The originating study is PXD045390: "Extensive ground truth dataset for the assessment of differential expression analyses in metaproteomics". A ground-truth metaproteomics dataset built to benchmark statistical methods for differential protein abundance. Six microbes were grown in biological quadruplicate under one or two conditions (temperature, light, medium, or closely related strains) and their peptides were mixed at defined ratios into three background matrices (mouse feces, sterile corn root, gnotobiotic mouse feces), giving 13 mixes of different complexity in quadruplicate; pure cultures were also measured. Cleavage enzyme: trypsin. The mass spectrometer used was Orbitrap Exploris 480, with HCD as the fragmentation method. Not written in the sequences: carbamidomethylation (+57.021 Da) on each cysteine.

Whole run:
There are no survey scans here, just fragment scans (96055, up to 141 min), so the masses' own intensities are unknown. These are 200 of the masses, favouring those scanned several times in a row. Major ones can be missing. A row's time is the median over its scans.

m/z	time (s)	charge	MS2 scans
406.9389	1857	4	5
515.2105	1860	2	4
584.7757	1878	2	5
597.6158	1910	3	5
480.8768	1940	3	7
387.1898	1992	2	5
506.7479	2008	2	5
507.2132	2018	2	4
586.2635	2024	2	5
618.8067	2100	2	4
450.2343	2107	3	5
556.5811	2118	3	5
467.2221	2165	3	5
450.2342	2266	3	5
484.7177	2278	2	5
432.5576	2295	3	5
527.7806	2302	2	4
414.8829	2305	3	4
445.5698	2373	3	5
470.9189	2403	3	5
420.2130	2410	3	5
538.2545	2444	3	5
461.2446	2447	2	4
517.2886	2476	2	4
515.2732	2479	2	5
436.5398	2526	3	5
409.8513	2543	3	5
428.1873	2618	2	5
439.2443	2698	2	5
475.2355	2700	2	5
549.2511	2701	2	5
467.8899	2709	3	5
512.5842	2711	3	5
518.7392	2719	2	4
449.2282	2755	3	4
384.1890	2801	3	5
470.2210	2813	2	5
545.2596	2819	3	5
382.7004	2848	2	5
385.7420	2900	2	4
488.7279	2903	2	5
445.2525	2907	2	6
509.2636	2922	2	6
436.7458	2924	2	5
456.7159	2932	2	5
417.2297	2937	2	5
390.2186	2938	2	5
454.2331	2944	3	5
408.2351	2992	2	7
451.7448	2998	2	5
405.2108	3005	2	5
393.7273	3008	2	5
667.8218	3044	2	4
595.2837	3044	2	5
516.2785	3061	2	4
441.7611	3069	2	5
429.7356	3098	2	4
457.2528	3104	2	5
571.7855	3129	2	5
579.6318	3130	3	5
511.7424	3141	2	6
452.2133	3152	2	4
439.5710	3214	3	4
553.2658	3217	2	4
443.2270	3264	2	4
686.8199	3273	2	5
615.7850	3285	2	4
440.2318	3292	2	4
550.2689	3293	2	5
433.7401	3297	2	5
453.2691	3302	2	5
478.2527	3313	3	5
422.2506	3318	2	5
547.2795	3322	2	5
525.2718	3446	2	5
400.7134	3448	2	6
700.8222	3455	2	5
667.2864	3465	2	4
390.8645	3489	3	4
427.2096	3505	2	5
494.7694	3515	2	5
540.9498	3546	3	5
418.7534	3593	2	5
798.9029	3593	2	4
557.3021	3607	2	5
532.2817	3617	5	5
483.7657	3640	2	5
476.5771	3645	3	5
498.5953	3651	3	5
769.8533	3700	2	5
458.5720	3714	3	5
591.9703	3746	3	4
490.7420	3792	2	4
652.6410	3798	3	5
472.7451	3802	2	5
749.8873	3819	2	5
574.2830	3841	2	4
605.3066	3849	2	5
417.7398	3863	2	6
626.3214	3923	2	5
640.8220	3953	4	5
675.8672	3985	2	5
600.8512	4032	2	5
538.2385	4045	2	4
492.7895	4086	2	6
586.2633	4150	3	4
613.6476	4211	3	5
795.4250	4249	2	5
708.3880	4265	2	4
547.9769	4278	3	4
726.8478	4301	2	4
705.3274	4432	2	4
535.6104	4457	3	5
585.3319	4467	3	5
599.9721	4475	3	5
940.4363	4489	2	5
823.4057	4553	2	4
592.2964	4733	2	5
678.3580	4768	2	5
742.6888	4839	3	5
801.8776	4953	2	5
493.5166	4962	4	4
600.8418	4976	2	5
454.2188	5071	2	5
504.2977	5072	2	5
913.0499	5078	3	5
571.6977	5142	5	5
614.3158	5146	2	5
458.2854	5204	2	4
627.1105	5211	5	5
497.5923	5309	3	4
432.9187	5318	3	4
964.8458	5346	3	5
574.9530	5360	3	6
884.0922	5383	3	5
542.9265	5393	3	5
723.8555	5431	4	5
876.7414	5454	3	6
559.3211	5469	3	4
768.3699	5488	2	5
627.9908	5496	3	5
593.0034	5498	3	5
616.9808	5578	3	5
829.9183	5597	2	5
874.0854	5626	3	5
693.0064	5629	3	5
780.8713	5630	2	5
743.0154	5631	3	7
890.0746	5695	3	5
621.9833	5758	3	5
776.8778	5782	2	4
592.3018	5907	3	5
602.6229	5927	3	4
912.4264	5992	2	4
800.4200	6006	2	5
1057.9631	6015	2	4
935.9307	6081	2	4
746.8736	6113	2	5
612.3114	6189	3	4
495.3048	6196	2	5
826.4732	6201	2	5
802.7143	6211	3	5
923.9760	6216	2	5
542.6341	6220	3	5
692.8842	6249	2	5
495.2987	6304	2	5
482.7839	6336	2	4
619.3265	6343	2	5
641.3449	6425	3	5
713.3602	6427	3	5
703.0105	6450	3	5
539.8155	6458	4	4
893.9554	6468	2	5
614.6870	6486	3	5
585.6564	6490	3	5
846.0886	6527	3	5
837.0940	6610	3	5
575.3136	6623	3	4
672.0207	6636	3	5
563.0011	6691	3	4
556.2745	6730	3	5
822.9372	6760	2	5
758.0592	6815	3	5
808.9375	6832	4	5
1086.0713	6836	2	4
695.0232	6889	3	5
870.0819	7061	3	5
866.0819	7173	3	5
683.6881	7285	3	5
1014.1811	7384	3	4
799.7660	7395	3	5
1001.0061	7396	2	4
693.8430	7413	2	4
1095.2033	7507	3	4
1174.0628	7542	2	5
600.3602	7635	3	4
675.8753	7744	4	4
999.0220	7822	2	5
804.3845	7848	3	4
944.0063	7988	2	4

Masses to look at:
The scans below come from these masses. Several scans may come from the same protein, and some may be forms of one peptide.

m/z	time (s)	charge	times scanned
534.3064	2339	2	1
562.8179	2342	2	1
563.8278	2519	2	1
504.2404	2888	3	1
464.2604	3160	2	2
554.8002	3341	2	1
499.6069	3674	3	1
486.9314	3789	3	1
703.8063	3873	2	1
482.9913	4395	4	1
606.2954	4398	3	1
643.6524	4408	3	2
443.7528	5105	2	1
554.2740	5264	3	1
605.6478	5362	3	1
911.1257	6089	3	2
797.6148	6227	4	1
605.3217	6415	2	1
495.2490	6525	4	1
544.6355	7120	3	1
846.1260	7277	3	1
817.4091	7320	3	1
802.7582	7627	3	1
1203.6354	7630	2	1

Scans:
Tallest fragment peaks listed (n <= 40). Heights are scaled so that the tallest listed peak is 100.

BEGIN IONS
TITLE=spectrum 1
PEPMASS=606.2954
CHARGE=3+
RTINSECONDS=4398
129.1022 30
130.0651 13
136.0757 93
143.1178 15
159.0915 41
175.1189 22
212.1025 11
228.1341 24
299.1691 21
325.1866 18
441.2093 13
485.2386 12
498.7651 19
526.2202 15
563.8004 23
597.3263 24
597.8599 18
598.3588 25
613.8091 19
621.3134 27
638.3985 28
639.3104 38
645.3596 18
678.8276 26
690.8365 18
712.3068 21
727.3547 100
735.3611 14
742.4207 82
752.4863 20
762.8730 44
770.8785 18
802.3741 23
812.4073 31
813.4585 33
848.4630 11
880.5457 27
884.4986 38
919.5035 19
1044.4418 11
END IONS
Top candidate: AVIGHAVAEAWNAGCYK, probability 60%
Peak annotations: {"136.0757": "immonium Y", "159.0915": "immonium W", "129.1022": "y1-H2O", "712.3068": "y6", "919.5035": "b10", "143.1178": "a2", "848.4630": "b9"}

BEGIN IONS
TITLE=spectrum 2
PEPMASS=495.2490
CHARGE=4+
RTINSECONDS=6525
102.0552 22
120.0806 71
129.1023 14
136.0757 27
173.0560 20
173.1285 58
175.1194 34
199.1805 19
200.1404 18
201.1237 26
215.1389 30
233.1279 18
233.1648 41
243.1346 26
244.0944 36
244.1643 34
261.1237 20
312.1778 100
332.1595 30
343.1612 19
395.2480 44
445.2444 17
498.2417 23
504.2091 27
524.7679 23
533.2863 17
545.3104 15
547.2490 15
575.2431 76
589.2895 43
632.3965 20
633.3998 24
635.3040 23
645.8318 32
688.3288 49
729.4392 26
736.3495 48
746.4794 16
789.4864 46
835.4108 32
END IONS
Top candidate: N(+0.98)GAPYALIENVVTHADHR, probability 98%
Peak annotations: {"312.1778": "y2", "575.2431": "b6", "173.1285": "int(VT-CO)", "688.3288": "b7", "736.3495": "y6", "589.2895": "y10^2+", "244.0944": "b3", "175.1194": "y1", "835.4108": "y7", "645.8318": "y11^2+", "332.1595": "int(APY)", "215.1389": "int(IE-CO)", "136.0757": "immonium Y", "504.2091": "b5", "201.1237": "int(VT)", "243.1346": "int(IE)", "498.2417": "y4", "524.7679": "y9^2+", "635.3040": "y5", "102.0552": "immonium E", "261.1237": "int(PY)", "173.0560": "b2", "343.1612": "int(ENV)", "233.1279": "int(PY-CO)", "445.2444": "int(PYAL)", "547.2490": "a6"}

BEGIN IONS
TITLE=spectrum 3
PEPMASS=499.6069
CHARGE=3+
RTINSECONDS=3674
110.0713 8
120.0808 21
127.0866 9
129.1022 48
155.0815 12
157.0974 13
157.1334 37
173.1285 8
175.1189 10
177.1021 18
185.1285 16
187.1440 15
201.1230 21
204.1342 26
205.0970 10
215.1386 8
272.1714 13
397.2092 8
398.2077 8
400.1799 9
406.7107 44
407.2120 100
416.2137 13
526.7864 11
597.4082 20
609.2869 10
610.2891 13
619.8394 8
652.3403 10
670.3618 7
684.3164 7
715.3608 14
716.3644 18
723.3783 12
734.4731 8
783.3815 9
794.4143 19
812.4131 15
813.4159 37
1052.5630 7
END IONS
Top candidate: GVTSVCSAHPIVLR at M+1, probability 90%
Peak annotations: {"129.1022": "a2", "597.4082": "y5", "157.0974": "b2", "526.7864": "y9^2+", "175.1189": "y1", "652.3403": "b13-H2O^2+", "619.8394": "y11^2+", "110.0713": "immonium H", "734.4731": "y6", "670.3618": "y12^2+", "1052.5630": "y9"}

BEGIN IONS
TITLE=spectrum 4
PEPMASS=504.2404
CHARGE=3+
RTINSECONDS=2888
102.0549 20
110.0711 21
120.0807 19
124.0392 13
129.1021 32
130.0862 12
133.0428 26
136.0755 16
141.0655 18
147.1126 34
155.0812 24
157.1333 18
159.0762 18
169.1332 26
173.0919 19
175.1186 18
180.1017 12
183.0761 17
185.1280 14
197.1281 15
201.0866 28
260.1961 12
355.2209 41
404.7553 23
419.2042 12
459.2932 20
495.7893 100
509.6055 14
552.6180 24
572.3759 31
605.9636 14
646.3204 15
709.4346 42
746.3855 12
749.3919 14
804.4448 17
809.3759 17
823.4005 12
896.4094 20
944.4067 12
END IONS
Top candidate: GEPVALDDETTAHR, probability 60%; else IAIDMSGMMEGNIK at M+1, probability 10%
Peak annotations under the best match: {"110.0711": "immonium H", "102.0549": "immonium E", "159.0762": "a2", "175.1186": "y1", "944.4067": "y8"}
Probably co-isolated: EAVHLAQLK (2+, m/z 504.80): y1 147.1126, b2 201.0866, y2 260.1961, y4 459.2932, y5 572.3759, y6 709.4346, b7 749.3919

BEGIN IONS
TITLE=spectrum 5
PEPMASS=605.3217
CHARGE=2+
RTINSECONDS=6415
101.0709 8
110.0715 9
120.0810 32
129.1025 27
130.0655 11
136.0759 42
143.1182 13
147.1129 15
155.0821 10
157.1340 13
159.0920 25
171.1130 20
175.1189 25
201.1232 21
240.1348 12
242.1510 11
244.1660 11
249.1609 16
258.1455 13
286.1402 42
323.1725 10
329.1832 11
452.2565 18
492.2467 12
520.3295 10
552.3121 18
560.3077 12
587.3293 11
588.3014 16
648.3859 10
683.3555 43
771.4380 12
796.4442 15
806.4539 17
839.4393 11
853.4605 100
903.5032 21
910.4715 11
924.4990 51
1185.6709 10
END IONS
Top candidate: GDLAGLMTLYR, probability 99%
Peak annotations: {"853.4605": "y7", "924.4990": "y8", "683.3555": "y5", "136.0759": "immonium Y", "286.1402": "b3", "175.1189": "y1", "171.1130": "int(GL)", "552.3121": "y4", "796.4442": "y6", "143.1182": "int(GL-CO)", "258.1455": "a3", "242.1510": "int(LAG)"}

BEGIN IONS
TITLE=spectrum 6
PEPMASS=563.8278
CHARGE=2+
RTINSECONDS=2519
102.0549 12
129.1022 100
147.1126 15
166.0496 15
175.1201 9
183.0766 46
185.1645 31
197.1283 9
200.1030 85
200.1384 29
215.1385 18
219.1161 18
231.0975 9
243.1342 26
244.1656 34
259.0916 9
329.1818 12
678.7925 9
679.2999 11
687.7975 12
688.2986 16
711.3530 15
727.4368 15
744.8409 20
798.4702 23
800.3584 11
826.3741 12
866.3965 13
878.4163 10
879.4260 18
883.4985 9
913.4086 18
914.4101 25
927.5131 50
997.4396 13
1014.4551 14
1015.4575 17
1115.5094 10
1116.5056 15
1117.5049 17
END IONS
Top candidate: AKEAGALIEPK, probability 99%
Peak annotations: {"129.1022": "y1-H2O", "200.1030": "int(AGA)", "927.5131": "y9", "244.1656": "y2", "200.1384": "b2", "798.4702": "y8", "147.1126": "y1", "727.4368": "y7", "102.0549": "immonium E", "329.1818": "b3"}

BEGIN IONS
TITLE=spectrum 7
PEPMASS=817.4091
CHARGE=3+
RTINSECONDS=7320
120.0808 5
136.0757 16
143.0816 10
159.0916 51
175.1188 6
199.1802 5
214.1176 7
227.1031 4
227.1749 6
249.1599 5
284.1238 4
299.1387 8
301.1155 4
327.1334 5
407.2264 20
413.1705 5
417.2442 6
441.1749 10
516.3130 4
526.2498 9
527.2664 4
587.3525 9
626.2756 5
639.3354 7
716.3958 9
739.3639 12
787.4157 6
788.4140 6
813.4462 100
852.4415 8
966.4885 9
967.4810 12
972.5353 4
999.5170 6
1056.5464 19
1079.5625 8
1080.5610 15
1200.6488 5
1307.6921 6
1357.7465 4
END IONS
Top candidate: AAAPDAEIILDANEGWPEAVLER, probability 99%
Peak annotations: {"813.4462": "y7", "159.0916": "immonium W", "407.2264": "y7^2+", "1056.5464": "y9", "1080.5610": "b11", "739.3639": "b8", "143.0816": "b2", "526.2498": "int(PDAEI)", "587.3525": "y5", "716.3958": "y6", "852.4415": "b9", "639.3354": "int(PDAEII)", "214.1176": "b3", "175.1188": "y1", "999.5170": "y8", "417.2442": "y3", "227.1749": "int(II)", "199.1802": "int(II-CO)", "626.2756": "b7", "516.3130": "y4", "284.1238": "int(APD)", "301.1155": "int(DAN)", "227.1031": "int(PE)"}

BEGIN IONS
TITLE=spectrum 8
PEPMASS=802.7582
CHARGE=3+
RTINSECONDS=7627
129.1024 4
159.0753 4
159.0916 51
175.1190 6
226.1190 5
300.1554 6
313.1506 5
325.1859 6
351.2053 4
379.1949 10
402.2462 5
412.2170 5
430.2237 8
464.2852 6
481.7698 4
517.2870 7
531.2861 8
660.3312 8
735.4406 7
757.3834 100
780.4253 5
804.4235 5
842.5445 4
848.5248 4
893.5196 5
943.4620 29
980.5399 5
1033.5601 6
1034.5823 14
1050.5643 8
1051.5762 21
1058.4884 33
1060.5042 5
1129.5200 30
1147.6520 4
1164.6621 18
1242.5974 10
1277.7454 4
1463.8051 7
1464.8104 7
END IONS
Top candidate: VGSVSPGPVISALLADWPEENLR, probability 99%
Peak annotations: {"757.3834": "y6", "159.0916": "immonium W", "1058.4884": "y8", "1129.5200": "y9", "943.4620": "y7", "1051.5762": "b12", "1164.6621": "b13", "1242.5974": "y10", "379.1949": "y6^2+", "660.3312": "y5", "531.2861": "y4", "1464.8104": "b16 isotope", "1463.8051": "b16", "325.1859": "b4-H2O", "464.2852": "int(PGPVI)", "175.1190": "y1", "300.1554": "int(LAD)", "1033.5601": "b12-H2O", "412.2170": "b5-H2O", "780.4253": "b9", "980.5399": "b11", "226.1190": "b3-H2O", "402.2462": "y3", "129.1024": "a2", "1277.7454": "b14", "351.2053": "int(PGPV)", "159.0753": "int(SA)"}

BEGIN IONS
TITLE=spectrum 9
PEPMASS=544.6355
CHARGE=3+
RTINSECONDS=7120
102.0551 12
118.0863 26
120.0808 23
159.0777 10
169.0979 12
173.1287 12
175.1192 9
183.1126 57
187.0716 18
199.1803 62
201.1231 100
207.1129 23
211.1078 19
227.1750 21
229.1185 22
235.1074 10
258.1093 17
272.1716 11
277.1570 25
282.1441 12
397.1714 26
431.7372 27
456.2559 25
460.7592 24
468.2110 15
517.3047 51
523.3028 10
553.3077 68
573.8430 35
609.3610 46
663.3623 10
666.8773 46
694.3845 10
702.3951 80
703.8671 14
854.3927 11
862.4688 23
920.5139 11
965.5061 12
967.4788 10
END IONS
Top candidate: EVADAIIFMLTRPR, probability 99%
Peak annotations: {"201.1231": "a2", "702.3951": "y12^2+", "199.1803": "int(II-CO)", "517.3047": "y8^2+", "666.8773": "y11^2+", "609.3610": "y10^2+", "573.8430": "y9^2+", "397.1714": "b4-H2O", "460.7592": "y7^2+", "120.0808": "immonium F", "229.1185": "b2", "227.1750": "int(II)", "211.1078": "b2-H2O", "187.0716": "int(AD)", "258.1093": "int(ADA)", "468.2110": "b5-H2O", "282.1441": "b3-H2O", "102.0551": "a1", "920.5139": "y7", "272.1716": "y2", "159.0777": "int(AD-CO)", "175.1192": "y1"}

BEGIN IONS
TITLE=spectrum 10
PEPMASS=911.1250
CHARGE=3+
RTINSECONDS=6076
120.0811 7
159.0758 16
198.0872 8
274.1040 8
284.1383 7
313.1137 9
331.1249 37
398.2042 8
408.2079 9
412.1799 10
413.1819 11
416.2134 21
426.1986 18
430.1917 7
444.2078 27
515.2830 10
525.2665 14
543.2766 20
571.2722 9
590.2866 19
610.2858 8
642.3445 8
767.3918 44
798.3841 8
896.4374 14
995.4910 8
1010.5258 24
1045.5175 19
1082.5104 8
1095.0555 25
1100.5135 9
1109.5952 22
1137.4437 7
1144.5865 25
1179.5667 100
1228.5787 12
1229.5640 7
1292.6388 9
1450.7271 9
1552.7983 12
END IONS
Top candidate: GTGDIVVTSSVAGHSAIPWEPVYSSSK, probability 99%
Peak annotations: {"1179.5667": "y10", "767.3918": "y7", "331.1249": "b4", "444.2078": "b5", "1095.0555": "y21^2+", "1144.5865": "b13", "416.2134": "a5", "543.2766": "b6", "1045.5175": "y20^2+", "590.2866": "y10^2+", "426.1986": "b5-H2O", "159.0758": "b2", "525.2665": "b6-H2O", "896.4374": "y8", "1552.7983": "b17", "413.1819": "int(PWE)", "515.2830": "a6", "408.2079": "y4", "1450.7271": "y13", "571.2722": "y5", "1292.6388": "y11", "313.1137": "b4-H2O", "198.0872": "b3-H2O", "274.1040": "int(TGD)", "1082.5104": "y9", "642.3445": "b7", "284.1383": "int(PW)"}

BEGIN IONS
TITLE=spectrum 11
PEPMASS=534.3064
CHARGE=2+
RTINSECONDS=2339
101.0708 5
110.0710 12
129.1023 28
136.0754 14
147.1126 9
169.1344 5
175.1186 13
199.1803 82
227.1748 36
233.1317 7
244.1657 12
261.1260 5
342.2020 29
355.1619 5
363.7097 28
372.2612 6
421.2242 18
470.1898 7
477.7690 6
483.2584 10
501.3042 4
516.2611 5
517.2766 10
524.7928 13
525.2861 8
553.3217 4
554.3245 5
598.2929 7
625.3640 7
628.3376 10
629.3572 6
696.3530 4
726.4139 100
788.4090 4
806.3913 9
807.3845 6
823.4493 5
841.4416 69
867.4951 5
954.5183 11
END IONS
Top candidate: LLDPQEKPK, probability 99%
Peak annotations: {"726.4139": "y6", "199.1803": "a2", "841.4416": "y7", "227.1748": "b2", "342.2020": "b3", "129.1023": "y1-H2O", "363.7097": "y6^2+", "421.2242": "y7^2+", "244.1657": "y2", "954.5183": "y8", "483.2584": "int(PQEK)", "147.1126": "y1", "470.1898": "int(DPQE)", "629.3572": "y5", "372.2612": "y3", "477.7690": "y8^2+", "355.1619": "int(PQE)", "101.0708": "immonium Q", "501.3042": "y4", "696.3530": "b6"}

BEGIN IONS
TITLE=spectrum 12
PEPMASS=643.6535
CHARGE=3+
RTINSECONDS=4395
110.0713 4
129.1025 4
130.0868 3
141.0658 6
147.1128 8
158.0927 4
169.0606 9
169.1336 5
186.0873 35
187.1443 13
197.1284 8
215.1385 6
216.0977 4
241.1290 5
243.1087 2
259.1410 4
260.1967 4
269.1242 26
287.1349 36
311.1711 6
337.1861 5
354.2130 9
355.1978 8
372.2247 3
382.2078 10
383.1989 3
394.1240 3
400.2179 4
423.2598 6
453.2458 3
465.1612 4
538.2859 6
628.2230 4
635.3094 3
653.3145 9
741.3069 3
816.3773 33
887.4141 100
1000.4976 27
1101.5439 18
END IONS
Top candidate: APHEEDIDALAHLANNAK, probability 60%; else AGSFGRNIDDWLSSYLK, probability 10%
Peak annotations under the best match: {"147.1128": "y1", "259.1410": "y5^2+", "129.1025": "y1-H2O", "110.0713": "immonium H", "130.0868": "y1-NH3"}
Probably co-isolated: ANTIAYDDYIK (2+, m/z 643.82): b2 186.0873, y2 260.1967, b3 287.1349, b4 400.2179, y3 423.2598, y4 538.2859, y5 653.3145, y6 816.3773, y7 887.4141, y8 1000.4976, y9 1101.5439

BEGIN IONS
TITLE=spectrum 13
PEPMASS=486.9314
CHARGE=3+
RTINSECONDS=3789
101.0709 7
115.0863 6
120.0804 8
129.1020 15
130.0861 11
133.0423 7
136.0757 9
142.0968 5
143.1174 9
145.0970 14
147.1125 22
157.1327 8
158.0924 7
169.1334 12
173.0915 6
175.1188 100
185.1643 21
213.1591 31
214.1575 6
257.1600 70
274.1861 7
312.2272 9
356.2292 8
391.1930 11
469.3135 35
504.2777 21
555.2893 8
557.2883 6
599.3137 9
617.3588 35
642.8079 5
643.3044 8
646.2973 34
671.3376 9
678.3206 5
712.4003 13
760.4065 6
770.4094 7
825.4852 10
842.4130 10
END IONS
Top candidate: LRTDCPVLLSER, probability 90%
Peak annotations: {"175.1188": "y1", "617.3588": "y5", "646.2973": "b5", "504.2777": "y4", "391.1930": "y3", "842.4130": "b7", "158.0924": "y1-NH3", "133.0423": "immonium C(cam)"}

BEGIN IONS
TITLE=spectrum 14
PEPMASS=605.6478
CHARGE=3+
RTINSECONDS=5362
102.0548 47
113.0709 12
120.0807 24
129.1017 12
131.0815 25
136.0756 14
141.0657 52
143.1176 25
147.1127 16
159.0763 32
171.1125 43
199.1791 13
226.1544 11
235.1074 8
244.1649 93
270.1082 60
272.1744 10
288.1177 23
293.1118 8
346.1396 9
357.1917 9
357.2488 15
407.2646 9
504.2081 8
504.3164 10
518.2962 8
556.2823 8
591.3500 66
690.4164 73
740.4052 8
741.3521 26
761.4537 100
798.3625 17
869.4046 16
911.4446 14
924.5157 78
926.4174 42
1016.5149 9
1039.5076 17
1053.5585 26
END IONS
Top candidate: unassigned
Some peaks fit a peptide that may have been co-isolated: GTEYAVSFLPK (2+, m/z 606.32): y1 147.1127, b2 159.0763, y2 244.1649, b3 288.1177, y3 357.2488, y4 504.3164, y5 591.3500, y6 690.4164, y7 761.4537, y8 924.5157, y9 1053.5585

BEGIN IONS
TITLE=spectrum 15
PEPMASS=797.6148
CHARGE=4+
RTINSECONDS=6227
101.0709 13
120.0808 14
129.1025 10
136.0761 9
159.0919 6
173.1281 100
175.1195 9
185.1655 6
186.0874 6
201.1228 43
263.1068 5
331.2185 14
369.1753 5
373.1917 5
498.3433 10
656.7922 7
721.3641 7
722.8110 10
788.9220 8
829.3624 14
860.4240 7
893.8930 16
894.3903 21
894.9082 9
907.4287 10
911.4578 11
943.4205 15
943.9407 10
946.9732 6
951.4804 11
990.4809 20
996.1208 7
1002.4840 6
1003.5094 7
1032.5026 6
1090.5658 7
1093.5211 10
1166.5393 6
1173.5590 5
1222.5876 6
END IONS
Top candidate: no confident match

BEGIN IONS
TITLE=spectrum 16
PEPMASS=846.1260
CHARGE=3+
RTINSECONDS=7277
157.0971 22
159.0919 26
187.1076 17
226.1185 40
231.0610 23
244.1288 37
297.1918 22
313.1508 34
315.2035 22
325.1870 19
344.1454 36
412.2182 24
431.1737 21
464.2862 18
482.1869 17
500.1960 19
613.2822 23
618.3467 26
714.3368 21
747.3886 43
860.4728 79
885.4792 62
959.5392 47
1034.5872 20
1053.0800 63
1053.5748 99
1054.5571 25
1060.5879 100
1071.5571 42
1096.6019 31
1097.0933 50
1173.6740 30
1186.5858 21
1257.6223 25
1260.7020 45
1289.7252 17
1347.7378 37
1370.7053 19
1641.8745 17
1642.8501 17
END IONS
Top candidate: VGSVSPGPVISALLADWPEENLRK at M+2, probability 90%
Peak annotations: {"1053.5748": "y19^2+ isotope", "1053.0800": "y19^2+", "885.4792": "y7", "1071.5571": "y8", "226.1185": "b3-H2O", "244.1288": "b3", "159.0919": "immonium W", "1257.6223": "y10", "412.2182": "b5-H2O", "157.0971": "b2", "1186.5858": "y9", "325.1870": "b4-H2O", "1370.7053": "y11", "464.2862": "int(PGPVI)"}

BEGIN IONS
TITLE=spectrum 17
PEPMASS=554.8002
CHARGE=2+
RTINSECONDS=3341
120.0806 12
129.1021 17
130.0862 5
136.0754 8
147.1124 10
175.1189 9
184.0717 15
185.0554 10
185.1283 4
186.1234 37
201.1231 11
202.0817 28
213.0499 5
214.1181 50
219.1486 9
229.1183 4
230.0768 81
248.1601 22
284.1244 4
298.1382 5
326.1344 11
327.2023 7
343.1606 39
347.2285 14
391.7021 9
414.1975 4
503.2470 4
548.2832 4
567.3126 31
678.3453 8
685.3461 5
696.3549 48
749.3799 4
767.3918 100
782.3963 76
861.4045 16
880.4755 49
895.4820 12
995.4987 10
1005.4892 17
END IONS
Top candidate: NVIPHMIER, probability 99%
Peak annotations: {"782.3963": "y6", "214.1181": "b2", "186.1234": "a2", "895.4820": "y7", "391.7021": "y6^2+", "175.1189": "y1", "327.2023": "b3", "685.3461": "y5", "548.2832": "y4"}
Probably co-isolated: NDLAEGYVTK (2+, m/z 555.28): y1 147.1124, b2 230.0768, y2 248.1601, b3 343.1606, y3 347.2285, b4 414.1975, y5 567.3126, y6 696.3549, y7 767.3918, y8 880.4755, y9 995.4987

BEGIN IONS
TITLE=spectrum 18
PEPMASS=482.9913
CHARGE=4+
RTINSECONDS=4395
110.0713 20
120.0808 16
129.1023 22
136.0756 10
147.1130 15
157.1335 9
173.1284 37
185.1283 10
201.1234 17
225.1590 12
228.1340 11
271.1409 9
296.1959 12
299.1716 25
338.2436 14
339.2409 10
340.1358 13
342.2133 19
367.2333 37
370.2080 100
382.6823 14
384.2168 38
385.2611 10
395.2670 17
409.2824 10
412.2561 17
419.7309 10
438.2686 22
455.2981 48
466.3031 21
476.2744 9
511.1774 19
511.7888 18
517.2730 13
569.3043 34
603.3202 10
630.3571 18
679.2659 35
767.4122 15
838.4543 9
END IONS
Top candidate: APHEEDIDALAHLANNAK, probability 99%
Peak annotations: {"384.2168": "y7^2+", "679.2659": "b6", "569.3043": "y11^2+", "299.1716": "int(LAN)", "129.1023": "y1-H2O", "110.0713": "immonium H", "511.1774": "int(HEED)", "630.3571": "y6", "511.7888": "y10^2+", "201.1234": "y2-NH3", "767.4122": "y7", "147.1130": "y1", "517.2730": "y5", "340.1358": "b6^2+", "419.7309": "y8^2+", "838.4543": "y8", "476.2744": "y9^2+"}

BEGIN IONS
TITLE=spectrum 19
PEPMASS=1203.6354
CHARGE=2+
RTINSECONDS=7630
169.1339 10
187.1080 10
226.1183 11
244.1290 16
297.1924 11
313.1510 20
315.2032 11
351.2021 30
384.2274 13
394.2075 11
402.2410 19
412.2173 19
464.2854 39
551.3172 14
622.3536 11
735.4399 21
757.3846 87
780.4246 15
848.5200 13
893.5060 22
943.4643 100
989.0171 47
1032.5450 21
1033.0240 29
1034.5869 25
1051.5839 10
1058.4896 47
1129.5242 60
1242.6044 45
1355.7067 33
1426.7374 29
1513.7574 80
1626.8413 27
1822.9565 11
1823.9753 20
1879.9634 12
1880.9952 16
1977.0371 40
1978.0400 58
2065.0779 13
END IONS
Same neutral mass as scan 8, at another charge and at about the same time. The peaks in common include that scan's b9, b12, y3, y6, y7, y8, y9 and y10.
Top candidate: VGSVSPGPVISALLADWPEENLR, probability 99%
Peak annotations: {"943.4643": "y7", "757.3846": "y6", "1513.7574": "y13", "1129.5242": "y9", "1978.0400": "y18 isotope", "1058.4896": "y8", "989.0171": "y18^2+", "1242.6044": "y10", "1977.0371": "y18", "464.2854": "int(PGPVI)", "1355.7067": "y11", "351.2021": "int(PGPV)", "1426.7374": "y12", "1626.8413": "y14", "893.5060": "b10", "1032.5450": "y19^2+", "1823.9753": "y16 isotope", "412.2173": "b5-H2O", "402.2410": "y3", "244.1290": "b3", "780.4246": "b9", "551.3172": "int(PGPVIS)", "1879.9634": "y17", "1822.9565": "y16", "226.1183": "b3-H2O", "1051.5839": "b12", "187.1080": "int(SV)"}

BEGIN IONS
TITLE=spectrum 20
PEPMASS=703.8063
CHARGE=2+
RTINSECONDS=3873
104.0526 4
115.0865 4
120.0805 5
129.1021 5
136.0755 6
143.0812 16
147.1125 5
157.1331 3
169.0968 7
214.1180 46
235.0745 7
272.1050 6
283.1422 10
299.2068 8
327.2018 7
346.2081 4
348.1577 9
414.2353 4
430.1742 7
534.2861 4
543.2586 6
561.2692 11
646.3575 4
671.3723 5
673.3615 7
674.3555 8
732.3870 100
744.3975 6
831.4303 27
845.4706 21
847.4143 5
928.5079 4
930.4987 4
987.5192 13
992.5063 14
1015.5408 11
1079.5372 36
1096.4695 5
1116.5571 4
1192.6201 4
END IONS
Top candidate: FYENCGFVQDK, probability 60%
Peak annotations: {"283.1422": "a2", "136.0755": "immonium Y", "120.0805": "immonium F", "129.1021": "y1-H2O", "1096.4695": "y9", "147.1125": "y1"}
Probably co-isolated: AAALSM(+15.99)IPTSTGAAK (2+, m/z 703.37): b2 143.0812, b3 214.1180, b4 327.2018, y4 346.2081, b5 414.2353, y6 534.2861, b6 561.2692, b7 674.3555, y8 732.3870, y9 845.4706, y10 992.5063, y11 1079.5372, y12 1192.6201

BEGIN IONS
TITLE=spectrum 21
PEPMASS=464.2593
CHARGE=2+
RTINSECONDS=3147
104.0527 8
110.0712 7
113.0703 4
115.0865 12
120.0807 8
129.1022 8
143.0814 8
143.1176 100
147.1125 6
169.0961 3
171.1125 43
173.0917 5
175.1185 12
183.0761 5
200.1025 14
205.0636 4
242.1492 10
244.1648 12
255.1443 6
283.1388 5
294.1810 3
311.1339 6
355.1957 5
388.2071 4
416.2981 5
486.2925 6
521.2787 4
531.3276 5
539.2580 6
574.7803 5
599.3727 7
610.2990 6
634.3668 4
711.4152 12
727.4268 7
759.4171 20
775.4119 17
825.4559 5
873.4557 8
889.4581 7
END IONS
Compared with scan 6, this peptide measures about 199.14 Da lighter. Shared peaks include that scan's y1, y2 and y7.
Top candidate: EAGALIEPK, probability 90%
Peak annotations: {"244.1648": "y2", "129.1022": "y1-H2O", "599.3727": "y5", "727.4268": "y7", "147.1125": "y1", "486.2925": "y4", "311.1339": "b4-H2O", "355.1957": "y3-H2O", "183.0761": "b2-H2O", "173.0917": "a2"}
Probably co-isolated: AVAAGM(+15.99)NPMDLKR (3+, m/z 463.90): b2 171.1125, y1 175.1185, b3 242.1492, y3 416.2981, y6 759.4171, y7 873.4557

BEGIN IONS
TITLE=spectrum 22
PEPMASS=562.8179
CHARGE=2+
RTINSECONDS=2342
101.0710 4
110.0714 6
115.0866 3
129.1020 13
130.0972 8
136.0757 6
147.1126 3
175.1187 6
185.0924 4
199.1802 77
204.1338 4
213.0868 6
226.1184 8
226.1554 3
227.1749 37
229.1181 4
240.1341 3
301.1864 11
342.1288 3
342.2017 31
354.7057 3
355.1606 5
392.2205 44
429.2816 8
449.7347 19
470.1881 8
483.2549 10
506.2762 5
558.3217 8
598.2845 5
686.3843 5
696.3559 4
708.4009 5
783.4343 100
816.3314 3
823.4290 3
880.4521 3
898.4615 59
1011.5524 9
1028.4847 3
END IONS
Compared with scan 11, the neutral mass is about 57.02 Da heavier. The peaks in common include that scan's b2, b3 and b6. Moved by the same mass: scan 11's y1 to 204.1338 (y2 here), y2 to 301.1864 (y3 here), y3 to 429.2816 (y4 here), y4 to 558.3217 (y5 here), y5 to 686.3843 (y6 here).
Top candidate: LLDPQEKPKG, probability 99%
Peak annotations: {"783.4343": "y7", "199.1802": "a2", "898.4615": "y8", "392.2205": "y7^2+", "227.1749": "b2", "342.2017": "b3", "449.7347": "y8^2+", "301.1864": "y3", "483.2549": "int(PQEK)", "1011.5524": "y9", "470.1881": "int(DPQE)", "429.2816": "y4", "226.1184": "int(PQ)", "558.3217": "y5", "213.0868": "int(DP)", "355.1606": "int(PQE)", "686.3843": "y6", "708.4009": "int(PQEKPK)", "506.2762": "y9^2+", "185.0924": "int(DP-CO)", "229.1181": "int(LD)", "204.1338": "y2", "101.0710": "immonium Q", "696.3559": "b6", "880.4521": "y8-H2O", "226.1554": "int(KP)"}

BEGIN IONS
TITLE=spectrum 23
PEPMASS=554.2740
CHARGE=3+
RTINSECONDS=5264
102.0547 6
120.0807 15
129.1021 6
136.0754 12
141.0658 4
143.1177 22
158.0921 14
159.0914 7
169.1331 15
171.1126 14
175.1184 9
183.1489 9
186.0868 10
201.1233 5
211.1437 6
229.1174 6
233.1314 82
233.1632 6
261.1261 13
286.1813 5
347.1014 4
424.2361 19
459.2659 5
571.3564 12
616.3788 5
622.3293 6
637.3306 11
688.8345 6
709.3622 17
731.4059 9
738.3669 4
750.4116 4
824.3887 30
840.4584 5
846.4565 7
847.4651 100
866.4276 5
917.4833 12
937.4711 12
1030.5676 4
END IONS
Top candidate: NAVDCALWDLEAKR, probability 90%
Peak annotations: {"158.0921": "a2", "917.4833": "y7", "186.0868": "b2", "731.4059": "y6", "175.1184": "y1", "159.0914": "immonium W", "102.0547": "immonium E", "688.8345": "y11^2+", "616.3788": "y5", "738.3669": "y12^2+", "1030.5676": "y8"}

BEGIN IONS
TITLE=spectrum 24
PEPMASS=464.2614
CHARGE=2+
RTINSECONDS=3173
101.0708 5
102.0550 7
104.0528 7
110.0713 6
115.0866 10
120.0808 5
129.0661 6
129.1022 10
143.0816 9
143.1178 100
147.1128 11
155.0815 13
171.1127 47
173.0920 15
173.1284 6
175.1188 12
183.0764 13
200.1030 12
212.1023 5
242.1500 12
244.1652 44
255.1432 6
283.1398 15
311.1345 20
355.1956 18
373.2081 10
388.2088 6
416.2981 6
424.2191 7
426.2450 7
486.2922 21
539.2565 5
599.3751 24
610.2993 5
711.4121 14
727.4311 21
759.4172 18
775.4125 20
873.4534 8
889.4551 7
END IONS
The same precursor as scan 21 and at about the same time. Recurring here: scan 21's y1, y2, y4, y5 and y7.
Top candidate: EAGALIEPK, probability 99%
Peak annotations: {"244.1652": "y2", "599.3751": "y5", "486.2922": "y4", "727.4311": "y7", "311.1345": "b4-H2O", "355.1956": "y3-H2O", "173.0920": "a2", "183.0764": "b2-H2O", "200.1030": "int(AGA)", "147.1128": "y1", "129.1022": "y1-H2O", "373.2081": "y3", "424.2191": "b5-H2O", "102.0550": "a1"}
Probably co-isolated: AVAAGMNPM(+15.99)DLKR (3+, m/z 463.90): b2 171.1127, y1 175.1188, b3 242.1500, y3 416.2981, y6 775.4125, y7 889.4551

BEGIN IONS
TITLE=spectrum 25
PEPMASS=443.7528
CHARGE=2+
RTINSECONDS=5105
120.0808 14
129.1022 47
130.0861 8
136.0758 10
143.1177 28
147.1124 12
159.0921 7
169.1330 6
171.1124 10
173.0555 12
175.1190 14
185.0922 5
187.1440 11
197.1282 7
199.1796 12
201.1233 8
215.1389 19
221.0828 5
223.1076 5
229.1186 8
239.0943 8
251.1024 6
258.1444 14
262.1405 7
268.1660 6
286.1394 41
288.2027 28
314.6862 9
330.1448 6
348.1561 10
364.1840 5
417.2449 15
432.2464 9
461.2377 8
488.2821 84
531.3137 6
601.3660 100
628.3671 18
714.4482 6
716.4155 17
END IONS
Top candidate: DGLLAEIR, probability 99%
Peak annotations: {"601.3660": "y5", "488.2821": "y4", "286.1394": "b3", "288.2027": "y2", "143.1177": "int(GL-CO)", "417.2449": "y3", "258.1444": "a3", "175.1190": "y1", "173.0555": "b2", "171.1124": "int(GL)", "714.4482": "y6"}

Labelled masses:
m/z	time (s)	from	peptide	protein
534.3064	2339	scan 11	LLDPQEKPK	Inositol monophosphatase (A0A154IFI0)
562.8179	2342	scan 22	LLDPQEKPKG	Inositol monophosphatase (A0A154IFI0)
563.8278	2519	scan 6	AKEAGALIEPK	D-tagatose-bisphosphate aldolase, class II, non-catalytic subunit (A0A4Q1UBA5)
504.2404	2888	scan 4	GEPVALDDETTAHR (uncertain)	D-tagatose-bisphosphate aldolase, class II, non-catalytic subunit (A0A4Q1UBA5), if the peptide is right
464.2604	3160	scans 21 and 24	EAGALIEPK	D-tagatose-bisphosphate aldolase, class II, non-catalytic subunit (A0A4Q1UBA5)
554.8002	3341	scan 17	NVIPHMIER	D-tagatose-bisphosphate aldolase, class II, non-catalytic subunit (A0A4Q1UBA5)
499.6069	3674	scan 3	GVTSVCSAHPIVLR at M+1	D-tagatose-bisphosphate aldolase, class II, non-catalytic subunit (A0A4Q1UBA5)
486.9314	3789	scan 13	LRTDCPVLLSER	Acetyltransferase protein (Q1MA79)
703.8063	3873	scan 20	FYENCGFVQDK (uncertain)	Acetyltransferase (Q1MDL4), if the peptide is right
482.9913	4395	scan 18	APHEEDIDALAHLANNAK	Acetyltransferase protein (Q1MA79)
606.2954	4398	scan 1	AVIGHAVAEAWNAGCYK (uncertain)	Acetyltransferase (Q1MDL4), if the peptide is right
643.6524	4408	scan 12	APHEEDIDALAHLANNAK (uncertain)	Acetyltransferase protein (Q1MA79), if the peptide is right
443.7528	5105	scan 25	DGLLAEIR	Dipeptide epimerase (Q1MFX3)
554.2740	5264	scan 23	NAVDCALWDLEAKR	Dipeptide epimerase (Q1MFX3)
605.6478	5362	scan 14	unknown	-
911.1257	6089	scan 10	GTGDIVVTSSVAGHSAIPWEPVYSSSK	D-tagatose-bisphosphate aldolase, class II, non-catalytic subunit (A0A4Q1UBA5)
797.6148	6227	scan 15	unknown	-
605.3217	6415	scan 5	GDLAGLMTLYR	Acetyltransferase (Q1MDL4)
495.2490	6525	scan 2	N(+0.98)GAPYALIENVVTHADHR	Acetyltransferase (Q1MDL4)
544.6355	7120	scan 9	EVADAIIFMLTRPR	D-tagatose-bisphosphate aldolase, class II, non-catalytic subunit (A0A4Q1UBA5)
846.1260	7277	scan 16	VGSVSPGPVISALLADWPEENLRK at M+2	D-tagatose-bisphosphate aldolase, class II, non-catalytic subunit (A0A4Q1UBA5)
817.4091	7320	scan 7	AAAPDAEIILDANEGWPEAVLER	Dipeptide epimerase (Q1MFX3)
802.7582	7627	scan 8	VGSVSPGPVISALLADWPEENLR	D-tagatose-bisphosphate aldolase, class II, non-catalytic subunit (A0A4Q1UBA5)
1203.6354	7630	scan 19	VGSVSPGPVISALLADWPEENLR	D-tagatose-bisphosphate aldolase, class II, non-catalytic subunit (A0A4Q1UBA5)

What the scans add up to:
- Scans 2 and 5: 2 peptides of Acetyltransferase (RL3475, Q1MDL4, Rhizobium johnstonii). These scans cover residues 17-27 and 80-97 of its 153 residues. Scans 1 and 20 may belong here too.
- Scans 3, 6, 8, 9, 10, 16, 17, 19, 21 and 24: 8 peptides of D-tagatose-bisphosphate aldolase, class II, non-catalytic subunit (B5P46_05850, A0A4Q1UBA5, Rhizobium leguminosarum). These scans cover residues 19-32, 557-592 and 613-661 of its 677 residues. Scan 4 may belong here too.
- Scans 7, 23 and 25: 3 peptides of Dipeptide epimerase (RL2662, Q1MFX3, Rhizobium johnstonii). These scans cover residues 90-103, 165-187 and 209-216 of its 327 residues.
- Scans 11 and 22: 2 peptides of Inositol monophosphatase (A4A59_25260, A0A154IFI0, Rhizobium leguminosarum). These scans cover residues 72-81 of its 81 residues.
- Scans 13 and 18: 2 peptides of Acetyltransferase protein (RL4678, Q1MA79, Rhizobium johnstonii). These scans cover residues 30-41 and 46-63 of its 218 residues. Scan 12 may belong here too.